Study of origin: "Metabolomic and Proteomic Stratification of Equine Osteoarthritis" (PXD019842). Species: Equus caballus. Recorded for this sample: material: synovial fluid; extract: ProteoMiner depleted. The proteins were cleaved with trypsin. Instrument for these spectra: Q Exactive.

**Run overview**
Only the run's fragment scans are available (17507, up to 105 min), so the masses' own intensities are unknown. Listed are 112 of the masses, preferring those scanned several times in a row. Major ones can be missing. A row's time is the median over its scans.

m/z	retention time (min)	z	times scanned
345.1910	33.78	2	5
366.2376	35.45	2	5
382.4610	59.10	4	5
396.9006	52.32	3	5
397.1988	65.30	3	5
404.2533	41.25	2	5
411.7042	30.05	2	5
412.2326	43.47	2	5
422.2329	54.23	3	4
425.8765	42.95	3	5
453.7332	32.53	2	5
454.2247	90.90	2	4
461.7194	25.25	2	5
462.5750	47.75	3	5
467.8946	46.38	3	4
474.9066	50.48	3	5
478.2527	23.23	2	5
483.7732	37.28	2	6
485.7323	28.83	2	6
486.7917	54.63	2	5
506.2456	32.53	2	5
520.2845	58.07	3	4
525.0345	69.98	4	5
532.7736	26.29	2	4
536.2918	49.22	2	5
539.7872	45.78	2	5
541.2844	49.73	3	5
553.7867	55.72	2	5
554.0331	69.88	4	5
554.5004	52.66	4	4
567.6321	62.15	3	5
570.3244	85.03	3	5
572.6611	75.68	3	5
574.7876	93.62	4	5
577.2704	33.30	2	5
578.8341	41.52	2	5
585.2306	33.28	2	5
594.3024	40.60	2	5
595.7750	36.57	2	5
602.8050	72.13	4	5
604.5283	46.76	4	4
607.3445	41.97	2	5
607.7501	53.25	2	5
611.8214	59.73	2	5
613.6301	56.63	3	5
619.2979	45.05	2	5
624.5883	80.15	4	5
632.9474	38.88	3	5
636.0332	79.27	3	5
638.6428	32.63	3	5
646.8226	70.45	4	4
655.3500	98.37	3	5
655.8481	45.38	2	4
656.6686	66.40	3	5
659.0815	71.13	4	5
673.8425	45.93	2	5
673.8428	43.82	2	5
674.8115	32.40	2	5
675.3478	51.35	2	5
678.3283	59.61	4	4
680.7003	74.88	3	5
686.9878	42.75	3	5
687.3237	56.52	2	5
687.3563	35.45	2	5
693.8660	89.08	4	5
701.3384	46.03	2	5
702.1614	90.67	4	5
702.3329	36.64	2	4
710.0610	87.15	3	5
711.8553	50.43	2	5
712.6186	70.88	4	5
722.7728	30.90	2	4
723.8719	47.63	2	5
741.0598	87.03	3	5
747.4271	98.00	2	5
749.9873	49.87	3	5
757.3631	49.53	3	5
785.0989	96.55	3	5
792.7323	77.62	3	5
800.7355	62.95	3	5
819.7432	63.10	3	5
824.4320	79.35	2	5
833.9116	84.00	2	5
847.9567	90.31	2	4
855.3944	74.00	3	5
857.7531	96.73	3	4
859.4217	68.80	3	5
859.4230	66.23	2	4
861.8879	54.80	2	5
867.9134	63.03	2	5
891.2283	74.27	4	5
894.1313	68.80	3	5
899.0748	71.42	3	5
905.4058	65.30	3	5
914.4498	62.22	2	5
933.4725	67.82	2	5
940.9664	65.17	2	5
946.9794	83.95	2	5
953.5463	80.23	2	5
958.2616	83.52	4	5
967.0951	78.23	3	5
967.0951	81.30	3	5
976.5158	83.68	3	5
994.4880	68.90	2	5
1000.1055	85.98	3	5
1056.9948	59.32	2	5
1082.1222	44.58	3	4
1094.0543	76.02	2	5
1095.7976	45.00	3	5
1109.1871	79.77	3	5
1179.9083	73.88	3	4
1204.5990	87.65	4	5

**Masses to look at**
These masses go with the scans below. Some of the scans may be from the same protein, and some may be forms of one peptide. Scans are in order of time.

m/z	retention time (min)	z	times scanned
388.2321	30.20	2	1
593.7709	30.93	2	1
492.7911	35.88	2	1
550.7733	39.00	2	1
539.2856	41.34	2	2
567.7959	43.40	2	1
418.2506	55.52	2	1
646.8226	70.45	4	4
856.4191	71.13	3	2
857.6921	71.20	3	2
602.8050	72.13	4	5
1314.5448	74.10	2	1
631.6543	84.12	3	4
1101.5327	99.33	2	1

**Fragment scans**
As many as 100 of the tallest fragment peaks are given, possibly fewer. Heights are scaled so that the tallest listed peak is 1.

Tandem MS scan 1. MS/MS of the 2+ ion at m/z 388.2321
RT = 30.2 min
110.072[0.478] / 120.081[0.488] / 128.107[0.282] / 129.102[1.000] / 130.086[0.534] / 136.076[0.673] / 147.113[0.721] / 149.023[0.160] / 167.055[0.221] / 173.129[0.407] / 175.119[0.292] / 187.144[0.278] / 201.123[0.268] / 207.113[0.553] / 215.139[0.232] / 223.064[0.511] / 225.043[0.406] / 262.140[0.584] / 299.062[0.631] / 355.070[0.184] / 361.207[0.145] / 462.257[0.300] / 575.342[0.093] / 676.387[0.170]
Suggested sequence: VTITVDK (very likely)
Source protein: Ig-like domain-containing protein (A0A3Q2H306)
Identified fragments: 129.102 (y1-H2O); 147.113 (y1); 262.140 (y2); 130.086 (y1-NH3); 173.129 (a2); 462.257 (y4); 201.123 (b2); 676.387 (y6); 361.207 (y3); 575.342 (y5)

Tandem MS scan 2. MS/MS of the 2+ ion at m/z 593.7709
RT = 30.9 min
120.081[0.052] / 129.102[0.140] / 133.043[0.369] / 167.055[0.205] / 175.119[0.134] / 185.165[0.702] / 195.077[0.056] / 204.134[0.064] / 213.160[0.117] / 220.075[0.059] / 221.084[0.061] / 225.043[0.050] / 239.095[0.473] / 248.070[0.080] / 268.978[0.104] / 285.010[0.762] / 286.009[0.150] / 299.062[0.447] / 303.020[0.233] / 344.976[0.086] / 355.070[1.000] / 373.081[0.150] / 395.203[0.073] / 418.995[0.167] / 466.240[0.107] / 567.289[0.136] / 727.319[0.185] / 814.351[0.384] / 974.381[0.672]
Suggested sequence: VIC(+57.02)SC(+57.02)TAGYR (near certain)
Source protein: Coagulation factor IX (F9, F6RFT9)
Identified fragments: 185.165 (a2); 974.381 (y8); 814.351 (y7); 133.043 (immonium C(cam)); 727.319 (y6); 567.289 (y5); 175.119 (y1); 213.160 (b2); 466.240 (y4); 395.203 (y3)

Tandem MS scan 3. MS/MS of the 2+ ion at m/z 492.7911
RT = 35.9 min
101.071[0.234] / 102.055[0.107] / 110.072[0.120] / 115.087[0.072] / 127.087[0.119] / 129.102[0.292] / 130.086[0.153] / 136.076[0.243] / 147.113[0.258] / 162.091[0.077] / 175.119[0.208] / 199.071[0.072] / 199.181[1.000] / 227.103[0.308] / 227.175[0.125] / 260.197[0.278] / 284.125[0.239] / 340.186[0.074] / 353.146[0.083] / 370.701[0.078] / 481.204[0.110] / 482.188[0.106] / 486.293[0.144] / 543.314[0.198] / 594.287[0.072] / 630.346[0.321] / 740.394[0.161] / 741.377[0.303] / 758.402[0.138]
Suggested sequence: LIQSGPELK (near certain)
Source protein: Ig-like domain-containing protein (A0A3Q2H306)
Identified fragments: 199.181 (a2); 630.346 (y6); 227.103 (PE internal); 741.377 (y7-NH3); 129.102 (y1-H2O); 260.197 (y2); 147.113 (y1); 284.125 (GPE internal); 101.071 (immonium Q); 543.314 (y5); 740.394 (y7-H2O); 130.086 (y1-NH3); 486.293 (y4); 758.402 (y7); 227.175 (b2); 102.055 (immonium E); 370.701 (y7-H2O++); 340.186 (PEL internal)

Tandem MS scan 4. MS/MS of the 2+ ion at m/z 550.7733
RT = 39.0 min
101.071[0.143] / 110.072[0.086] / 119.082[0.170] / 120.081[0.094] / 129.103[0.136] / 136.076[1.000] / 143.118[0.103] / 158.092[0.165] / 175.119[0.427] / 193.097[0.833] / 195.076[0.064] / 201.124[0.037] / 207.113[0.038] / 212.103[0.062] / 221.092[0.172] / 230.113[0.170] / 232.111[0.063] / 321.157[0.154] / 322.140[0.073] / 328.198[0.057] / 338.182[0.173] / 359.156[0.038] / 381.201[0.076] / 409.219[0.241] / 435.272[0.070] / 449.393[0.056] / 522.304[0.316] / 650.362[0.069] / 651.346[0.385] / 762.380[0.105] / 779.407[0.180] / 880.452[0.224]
Suggested sequence: GYTQQ(+0.98)LAYR (very likely); or GYTQ(+0.98)QLAYR (long shot)
The doubt is over which residue is modified.
Source protein: Complement C3 (C3, A0A9L0RG95)
Identified fragments for the leading candidate: 136.076 (immonium Y); 193.097 (a2); 175.119 (y1); 651.346 (y5); 522.304 (y4); 409.219 (y3); 880.452 (y7); 779.407 (y6); 338.182 (y2); 221.092 (b2); 230.113 (TQ internal); 158.092 (y1-NH3); 321.157 (y2-NH3); 101.071 (immonium Q); 762.380 (y6-NH3); 322.140 (b3); 212.103 (TQ-H2O internal); 359.156 (TQQ(+0.98) internal)

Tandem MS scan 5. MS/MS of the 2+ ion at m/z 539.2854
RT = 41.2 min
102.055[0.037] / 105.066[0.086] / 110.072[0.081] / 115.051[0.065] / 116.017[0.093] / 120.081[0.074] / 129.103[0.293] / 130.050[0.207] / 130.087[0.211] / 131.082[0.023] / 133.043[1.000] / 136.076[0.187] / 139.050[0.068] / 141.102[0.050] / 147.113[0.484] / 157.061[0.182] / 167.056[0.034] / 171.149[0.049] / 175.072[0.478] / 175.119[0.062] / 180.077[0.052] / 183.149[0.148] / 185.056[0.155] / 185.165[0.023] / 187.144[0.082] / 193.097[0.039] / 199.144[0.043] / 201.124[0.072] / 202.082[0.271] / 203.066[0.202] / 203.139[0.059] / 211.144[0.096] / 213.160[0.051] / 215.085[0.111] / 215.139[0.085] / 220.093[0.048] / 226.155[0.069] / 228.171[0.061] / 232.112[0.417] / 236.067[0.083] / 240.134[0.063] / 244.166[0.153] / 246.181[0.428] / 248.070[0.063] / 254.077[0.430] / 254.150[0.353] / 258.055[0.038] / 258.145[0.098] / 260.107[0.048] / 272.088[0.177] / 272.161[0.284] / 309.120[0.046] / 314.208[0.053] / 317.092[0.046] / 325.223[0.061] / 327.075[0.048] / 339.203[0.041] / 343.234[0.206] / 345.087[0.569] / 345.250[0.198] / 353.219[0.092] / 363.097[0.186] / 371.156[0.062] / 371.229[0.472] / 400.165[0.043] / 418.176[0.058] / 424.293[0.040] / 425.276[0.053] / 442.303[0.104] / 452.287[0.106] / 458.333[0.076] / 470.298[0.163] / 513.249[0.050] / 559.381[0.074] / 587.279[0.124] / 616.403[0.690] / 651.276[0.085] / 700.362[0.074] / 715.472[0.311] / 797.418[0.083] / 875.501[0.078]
Suggested sequence: DSC(+57.02)VGTLVVK (near certain)
Source protein: Complement C3 (C3, A0A9L0RG95)
Identified fragments: 133.043 (immonium C(cam)); 616.403 (y6); 345.087 (b3-H2O); 147.113 (y1); 175.072 (a2); 371.229 (VGTL internal); 246.181 (y2); 254.150 (GTL-H2O internal); 715.472 (y7); 129.103 (y1-H2O); 272.161 (GTL internal); 130.087 (y1-NH3); 203.066 (b2); 345.250 (y3); 363.097 (b3); 185.056 (b2-H2O); 258.145 (VGT internal); 875.501 (y8); 458.333 (y4); 559.381 (y5); 240.134 (VGT-H2O internal); 228.171 (y2-H2O); 418.176 (C(+57.02)VGT internal); 314.208 (TLV internal)

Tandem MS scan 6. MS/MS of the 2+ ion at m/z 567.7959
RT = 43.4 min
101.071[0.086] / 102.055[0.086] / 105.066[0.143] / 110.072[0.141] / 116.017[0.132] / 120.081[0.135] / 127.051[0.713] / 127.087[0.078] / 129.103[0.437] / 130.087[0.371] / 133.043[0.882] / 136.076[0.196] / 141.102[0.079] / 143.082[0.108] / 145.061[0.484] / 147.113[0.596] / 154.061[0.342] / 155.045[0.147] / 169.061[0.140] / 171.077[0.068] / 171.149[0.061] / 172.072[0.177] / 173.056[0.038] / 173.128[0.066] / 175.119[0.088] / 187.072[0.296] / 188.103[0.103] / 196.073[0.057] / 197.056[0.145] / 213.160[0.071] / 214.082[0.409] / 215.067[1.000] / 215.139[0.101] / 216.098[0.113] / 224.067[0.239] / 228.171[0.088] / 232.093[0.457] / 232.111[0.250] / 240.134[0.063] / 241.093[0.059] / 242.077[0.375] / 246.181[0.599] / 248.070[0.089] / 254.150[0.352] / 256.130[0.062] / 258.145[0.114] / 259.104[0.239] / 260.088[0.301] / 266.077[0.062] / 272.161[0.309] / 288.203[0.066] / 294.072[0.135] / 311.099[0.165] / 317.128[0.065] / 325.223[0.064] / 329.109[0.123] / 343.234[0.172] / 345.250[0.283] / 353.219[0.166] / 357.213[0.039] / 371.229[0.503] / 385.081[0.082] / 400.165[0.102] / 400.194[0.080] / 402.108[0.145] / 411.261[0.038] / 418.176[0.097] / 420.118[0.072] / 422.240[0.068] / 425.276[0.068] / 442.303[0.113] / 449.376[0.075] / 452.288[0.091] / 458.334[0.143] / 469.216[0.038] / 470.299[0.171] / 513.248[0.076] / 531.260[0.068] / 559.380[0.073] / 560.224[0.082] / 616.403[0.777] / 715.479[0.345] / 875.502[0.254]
Against scan 5, this peptide measures about 57.02 Da heavier. Shared peaks include that scan's y1, y2, y3, y4, y5, y6 and y8. Moved by the same mass: that scan's b2 to 260.088, b3 to 420.118.
Suggested sequence: (+57.02)-DSC(+57.02)VGTLVVK (likely); or D(+57.02)SC(+57.02)VGTLVVK (long shot)
The doubt is over which residue is modified.
Source protein: Complement C3 (C3, A0A9L0RG95)
Identified fragments for the leading candidate: 133.043 (immonium C(cam)); 616.403 (y6); 246.181 (y2); 147.113 (y1); 371.229 (VGTL internal); 145.061 (a1); 232.093 (a2); 129.103 (y1-H2O); 242.077 (b2-H2O); 130.087 (y1-NH3); 254.150 (GTL-H2O internal); 272.161 (GTL internal); 260.088 (b2); 345.250 (y3); 875.502 (y8); 402.108 (b3-H2O); 458.334 (y4); 258.145 (VGT internal); 418.176 (C(+57.02)VGT internal); 228.171 (y2-H2O); 559.380 (y5); 420.118 (b3); 317.128 (C(+57.02)VG internal); 240.134 (VGT-H2O internal); 173.056 (b1)

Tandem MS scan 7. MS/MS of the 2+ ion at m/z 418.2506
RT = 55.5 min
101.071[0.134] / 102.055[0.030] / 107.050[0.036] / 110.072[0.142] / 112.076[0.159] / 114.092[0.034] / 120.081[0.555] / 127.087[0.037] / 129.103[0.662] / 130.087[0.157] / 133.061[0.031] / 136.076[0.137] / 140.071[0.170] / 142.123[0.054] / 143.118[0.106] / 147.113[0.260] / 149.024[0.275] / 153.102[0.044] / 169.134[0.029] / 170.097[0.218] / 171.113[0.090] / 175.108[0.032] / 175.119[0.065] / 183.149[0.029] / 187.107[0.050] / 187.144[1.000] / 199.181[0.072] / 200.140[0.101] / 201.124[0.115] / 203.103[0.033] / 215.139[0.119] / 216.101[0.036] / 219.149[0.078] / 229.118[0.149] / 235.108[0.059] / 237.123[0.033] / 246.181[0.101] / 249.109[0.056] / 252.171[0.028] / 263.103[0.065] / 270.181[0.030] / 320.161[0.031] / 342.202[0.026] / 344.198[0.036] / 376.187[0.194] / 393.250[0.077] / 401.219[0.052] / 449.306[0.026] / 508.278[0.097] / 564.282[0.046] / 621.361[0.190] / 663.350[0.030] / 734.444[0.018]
Suggested sequence: TLIDFVK (near certain)
Source protein: Secretogranin-3 (SCG3, A0A9L0RZR1)
Identified fragments: 187.144 (a2); 129.103 (y1-H2O); 120.081 (immonium F); 147.113 (y1); 376.187 (IDF internal); 621.361 (y5); 130.087 (y1-NH3); 215.139 (b2); 246.181 (y2); 508.278 (y4); 393.250 (y3); 342.202 (LID internal); 734.444 (y6)

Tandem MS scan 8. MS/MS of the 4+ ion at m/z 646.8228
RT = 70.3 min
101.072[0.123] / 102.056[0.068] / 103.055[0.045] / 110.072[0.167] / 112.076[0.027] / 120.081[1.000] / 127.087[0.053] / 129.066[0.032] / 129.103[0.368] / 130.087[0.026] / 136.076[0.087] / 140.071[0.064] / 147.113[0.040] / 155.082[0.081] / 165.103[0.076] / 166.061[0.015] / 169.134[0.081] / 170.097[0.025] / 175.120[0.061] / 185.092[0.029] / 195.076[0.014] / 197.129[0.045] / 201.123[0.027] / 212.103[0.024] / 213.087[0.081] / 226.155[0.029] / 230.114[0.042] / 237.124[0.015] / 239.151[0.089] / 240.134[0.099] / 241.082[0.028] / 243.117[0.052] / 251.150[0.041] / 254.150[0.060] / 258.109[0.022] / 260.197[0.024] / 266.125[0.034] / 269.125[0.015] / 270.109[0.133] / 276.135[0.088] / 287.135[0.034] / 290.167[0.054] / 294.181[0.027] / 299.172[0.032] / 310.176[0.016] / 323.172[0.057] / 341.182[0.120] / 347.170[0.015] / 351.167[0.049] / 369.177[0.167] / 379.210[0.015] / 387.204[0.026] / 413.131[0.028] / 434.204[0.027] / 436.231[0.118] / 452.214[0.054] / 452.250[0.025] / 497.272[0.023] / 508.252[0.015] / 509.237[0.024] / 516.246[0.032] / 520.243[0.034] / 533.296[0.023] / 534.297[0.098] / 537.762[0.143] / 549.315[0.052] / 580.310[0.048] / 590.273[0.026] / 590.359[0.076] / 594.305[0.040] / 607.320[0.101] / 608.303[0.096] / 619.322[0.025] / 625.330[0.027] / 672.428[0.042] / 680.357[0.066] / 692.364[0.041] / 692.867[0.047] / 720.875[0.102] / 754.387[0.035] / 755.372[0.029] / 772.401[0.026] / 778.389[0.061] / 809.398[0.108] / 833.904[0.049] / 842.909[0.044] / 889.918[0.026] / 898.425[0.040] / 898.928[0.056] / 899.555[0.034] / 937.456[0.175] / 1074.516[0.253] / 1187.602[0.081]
Suggested sequence: QKPDGVFQEDGPVIHQEMIGGFR (near certain)
Source protein: Complement C3 (C3, A0A9L0RG95)
Identified fragments: 120.081 (immonium F); 1074.516 (y9); 937.456 (y8); 369.177 (PDGV internal); 110.072 (immonium H); 537.762 (y9++); 270.109 (PDG internal); 101.072 (a1); 341.182 (KPD internal); 436.231 (y4); 809.398 (y7); 720.875 (y13++); 607.320 (b6-H2O); 240.134 (b2-NH3); 608.303 (b6-NH3); 239.151 (b2-H2O); 276.135 (FQ internal); 169.134 (PV-CO internal); 155.082 (GP internal); 1187.602 (y10); 213.087 (PD internal); 102.056 (immonium E); 680.357 (y6); 778.389 (y14++); 175.120 (y1); 254.150 (GPV internal); 898.928 (y16-NH3++ 13C); 452.214 (b4-NH3); 127.087 (GP-CO internal); 549.315 (y5); 833.904 (y15-H2O++); 692.867 (y12++ 13C); 197.129 (PV internal); 842.909 (y15++); 230.114 (QE-CO internal); 251.150 (IH internal); 692.364 (y12++); 898.425 (y16-NH3++); 594.305 (y10++); 754.387 (b7-H2O); 266.125 (HQ internal); 516.246 (PDGVF internal); 226.155 (KP internal); 185.092 (PD-CO internal); 755.372 (b7-NH3); 625.330 (b6); 772.401 (b7); 509.237 (b5-NH3); 258.109 (QE internal); 508.252 (b5-H2O); 379.210 (y3)

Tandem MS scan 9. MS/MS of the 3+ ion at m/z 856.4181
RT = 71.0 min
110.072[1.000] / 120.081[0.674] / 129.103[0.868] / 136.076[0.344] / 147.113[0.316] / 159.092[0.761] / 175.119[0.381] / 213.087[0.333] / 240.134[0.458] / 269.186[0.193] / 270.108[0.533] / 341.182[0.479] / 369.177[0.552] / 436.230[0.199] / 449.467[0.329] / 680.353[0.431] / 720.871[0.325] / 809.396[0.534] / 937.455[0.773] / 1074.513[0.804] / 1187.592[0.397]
Compared with scan 8, this peptide measures about 17.03 Da lighter. Recurring here: that scan's y1, y4, y6, y7, y8, y9, y10 and y13++.
Suggested sequence: (-17.03)-QKPDGVFQEDGPVIHQEMIGGFR (very likely)
Source protein: Complement C3 (C3, A0A9L0RG95)
Identified fragments: 110.072 (immonium H); 1074.513 (y9); 937.455 (y8); 120.081 (immonium F); 369.177 (PDGV internal); 809.396 (y7); 270.108 (PDG internal); 341.182 (KPD internal); 240.134 (b2); 680.353 (y6); 1187.592 (y10); 175.119 (y1); 213.087 (PD internal); 720.871 (y13++); 436.230 (y4)

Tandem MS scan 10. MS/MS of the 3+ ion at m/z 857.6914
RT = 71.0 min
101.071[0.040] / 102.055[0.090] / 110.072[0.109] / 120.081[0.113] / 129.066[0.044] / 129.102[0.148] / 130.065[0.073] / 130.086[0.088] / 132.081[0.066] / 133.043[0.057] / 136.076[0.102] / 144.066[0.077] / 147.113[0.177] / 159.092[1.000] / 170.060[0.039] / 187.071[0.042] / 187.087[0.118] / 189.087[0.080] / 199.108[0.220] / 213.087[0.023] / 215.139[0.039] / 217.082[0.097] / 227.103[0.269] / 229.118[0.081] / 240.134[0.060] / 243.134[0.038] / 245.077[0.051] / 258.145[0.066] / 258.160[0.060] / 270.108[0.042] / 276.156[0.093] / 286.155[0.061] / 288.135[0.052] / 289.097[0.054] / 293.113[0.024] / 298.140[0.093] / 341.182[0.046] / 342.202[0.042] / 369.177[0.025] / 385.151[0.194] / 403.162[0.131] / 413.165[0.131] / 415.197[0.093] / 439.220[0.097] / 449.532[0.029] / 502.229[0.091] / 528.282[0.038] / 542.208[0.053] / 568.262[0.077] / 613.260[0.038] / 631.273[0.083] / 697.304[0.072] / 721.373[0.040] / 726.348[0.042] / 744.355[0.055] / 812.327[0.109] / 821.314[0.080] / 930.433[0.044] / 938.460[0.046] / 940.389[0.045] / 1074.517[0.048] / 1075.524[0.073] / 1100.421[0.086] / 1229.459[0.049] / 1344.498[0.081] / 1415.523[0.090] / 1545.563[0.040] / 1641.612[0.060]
Suggested sequence: DTWVELWPEADEC(+57.02)QDEEYEK (near certain)
Source protein: Complement C3 (C3, A0A9L0RG95)
Identified fragments: 159.092 (immonium W); 227.103 (PE internal); 199.108 (PE-CO internal); 385.151 (b3-H2O); 147.113 (y1); 129.102 (y1-H2O); 413.165 (PEAD internal); 403.162 (b3); 812.327 (y6); 136.076 (immonium Y); 217.082 (b2); 439.220 (y3); 276.156 (y2); 298.140 (PEA internal); 415.197 (WVE internal); 502.229 (b4); 1415.523 (y11); 102.055 (immonium E); 130.086 (y1-NH3); 1100.421 (y8); 631.273 (b5); 229.118 (VE internal); 1344.498 (y10); 189.087 (a2); 821.314 (y13++); 568.262 (y4); 697.304 (y5); 258.145 (y2-H2O); 286.155 (WV internal); 1641.612 (y13); 258.160 (WV-CO internal); 133.043 (immonium C(cam)); 744.355 (b6); 289.097 (C(+57.02)Q internal); 542.208 (PEADE internal); 288.135 (TW internal); 245.077 (DE internal); 1229.459 (y9); 940.389 (y7); 930.433 (b7); 342.202 (VEL internal); 726.348 (b6-H2O); 187.071 (AD internal); 101.071 (immonium Q); 215.139 (EL-CO internal); 528.282 (WVEL internal); 613.260 (b5-H2O); 243.134 (EL internal); 293.113 (EY internal)

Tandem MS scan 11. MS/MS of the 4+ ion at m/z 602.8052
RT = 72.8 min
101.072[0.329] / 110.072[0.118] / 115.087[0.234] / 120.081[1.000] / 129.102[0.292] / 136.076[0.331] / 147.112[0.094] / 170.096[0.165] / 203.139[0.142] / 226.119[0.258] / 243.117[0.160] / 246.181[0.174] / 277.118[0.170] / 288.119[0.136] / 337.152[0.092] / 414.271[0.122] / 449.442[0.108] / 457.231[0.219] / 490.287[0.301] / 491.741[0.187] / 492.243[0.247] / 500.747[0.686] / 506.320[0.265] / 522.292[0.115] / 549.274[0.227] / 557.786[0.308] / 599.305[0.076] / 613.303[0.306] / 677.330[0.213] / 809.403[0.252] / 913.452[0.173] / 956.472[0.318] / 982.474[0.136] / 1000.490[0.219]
Suggested sequence: IRVHYEDSPQQVFSAEFEVK (near certain)
Source protein: Complement C3 (C3, A0A9L0RG95)
Identified fragments: 120.081 (immonium F); 500.747 (b8++); 136.076 (immonium Y); 101.072 (immonium Q); 956.472 (y8); 613.303 (b10++); 129.102 (y1-H2O); 506.320 (b4); 226.119 (PQ internal); 809.403 (y7); 549.274 (b9++); 457.231 (b7++); 1000.490 (b8); 677.330 (b11++); 491.741 (b8-H2O++); 246.181 (y2); 913.452 (b7); 277.118 (EF internal); 982.474 (b8-H2O); 288.119 (SAE internal); 110.072 (immonium H); 522.292 (y4); 147.112 (y1)

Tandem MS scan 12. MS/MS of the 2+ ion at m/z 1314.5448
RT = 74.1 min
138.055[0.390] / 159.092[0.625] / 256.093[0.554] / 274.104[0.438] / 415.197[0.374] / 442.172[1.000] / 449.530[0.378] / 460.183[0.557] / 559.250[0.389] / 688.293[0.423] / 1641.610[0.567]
Suggested sequence: (+57.02)-DTWVELWPEADEC(+57.02)QDEEYEK (toss-up)
Source protein: Complement C3 (C3, A0A9L0RG95), if the peptide is right
Identified fragments: 442.172 (b3-H2O); 159.092 (immonium W); 1641.610 (y13); 460.183 (b3); 256.093 (b2-H2O); 274.104 (b2); 688.293 (b5); 559.250 (b4); 415.197 (WVE internal)

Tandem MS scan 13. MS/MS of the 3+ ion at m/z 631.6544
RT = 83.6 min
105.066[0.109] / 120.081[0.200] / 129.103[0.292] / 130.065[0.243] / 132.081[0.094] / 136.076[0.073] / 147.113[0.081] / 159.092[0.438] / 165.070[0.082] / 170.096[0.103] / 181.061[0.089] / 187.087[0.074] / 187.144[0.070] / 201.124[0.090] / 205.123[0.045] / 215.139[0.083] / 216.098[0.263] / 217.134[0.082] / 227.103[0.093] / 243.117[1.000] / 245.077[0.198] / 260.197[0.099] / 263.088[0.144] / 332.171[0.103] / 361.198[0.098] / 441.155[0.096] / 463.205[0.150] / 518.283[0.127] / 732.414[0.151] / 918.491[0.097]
Suggested sequence: SQFPESWLWTIEELK (very likely)
Source protein: Complement C3 (C3, A0A9L0RG95)
Identified fragments: 159.092 (immonium W); 129.103 (y1-H2O); 216.098 (b2); 120.081 (immonium F); 732.414 (y6); 518.283 (y4); 260.197 (y2); 918.491 (y7); 147.113 (y1)

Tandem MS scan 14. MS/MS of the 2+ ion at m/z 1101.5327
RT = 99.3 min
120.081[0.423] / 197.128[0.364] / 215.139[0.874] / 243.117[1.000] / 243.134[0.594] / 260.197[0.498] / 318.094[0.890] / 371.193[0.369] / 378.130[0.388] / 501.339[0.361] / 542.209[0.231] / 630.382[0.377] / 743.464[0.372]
Suggested sequence: ELSDDFDDYIM(+15.99)VIEQIIK (very likely)
Source protein: Complement C3 (C3, A0A9L0RG95)
Identified fragments: 318.094 (SDD internal); 215.139 (a2); 243.134 (b2); 260.197 (y2); 120.081 (immonium F); 378.130 (DDF internal); 630.382 (y5); 743.464 (y6); 371.193 (IEQ internal); 501.339 (y4); 542.209 (b5-H2O)

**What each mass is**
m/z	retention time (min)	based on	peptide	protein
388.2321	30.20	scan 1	VTITVDK	Ig-like domain-containing protein (A0A3Q2H306)
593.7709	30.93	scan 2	VIC(+57.02)SC(+57.02)TAGYR	Coagulation factor IX (F6RFT9)
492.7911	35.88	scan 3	LIQSGPELK	Ig-like domain-containing protein (A0A3Q2H306)
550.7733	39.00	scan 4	GYTQQ(+0.98)LAYR (site uncertain)	Complement C3 (A0A9L0RG95)
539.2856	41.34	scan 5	DSC(+57.02)VGTLVVK	Complement C3 (A0A9L0RG95)
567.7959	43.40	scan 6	(+57.02)-DSC(+57.02)VGTLVVK (site uncertain)	Complement C3 (A0A9L0RG95)
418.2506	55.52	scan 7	TLIDFVK	SCG3
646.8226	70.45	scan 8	QKPDGVFQEDGPVIHQEMIGGFR	Complement C3 (A0A9L0RG95)
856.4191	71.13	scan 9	(-17.03)-QKPDGVFQEDGPVIHQEMIGGFR	Complement C3 (A0A9L0RG95)
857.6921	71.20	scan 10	DTWVELWPEADEC(+57.02)QDEEYEK	Complement C3 (A0A9L0RG95)
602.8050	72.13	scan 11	IRVHYEDSPQQVFSAEFEVK	Complement C3 (A0A9L0RG95)
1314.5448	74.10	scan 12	(+57.02)-DTWVELWPEADEC(+57.02)QDEEYEK (only a guess)	Complement C3 (A0A9L0RG95), if the peptide is right
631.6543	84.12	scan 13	SQFPESWLWTIEELK	Complement C3 (A0A9L0RG95)
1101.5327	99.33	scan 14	ELSDDFDDYIM(+15.99)VIEQIIK	Complement C3 (A0A9L0RG95)

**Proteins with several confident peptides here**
- Scans 1 and 3: 2 peptides of Ig-like domain-containing protein (A0A3Q2H306). These scans cover residues 4-12 and 68-74 of its 101 residues.
- Scans 4, 5, 6, 8, 9, 10, 11, 13 and 14: 7 peptides of Complement C3 (C3, A0A9L0RG95). These scans cover residues 279-298, 629-638, 838-852, 1125-1133, 1185-1207, 1626-1643 and 1698-1717 of its 1736 residues. Scan 12 may belong here too.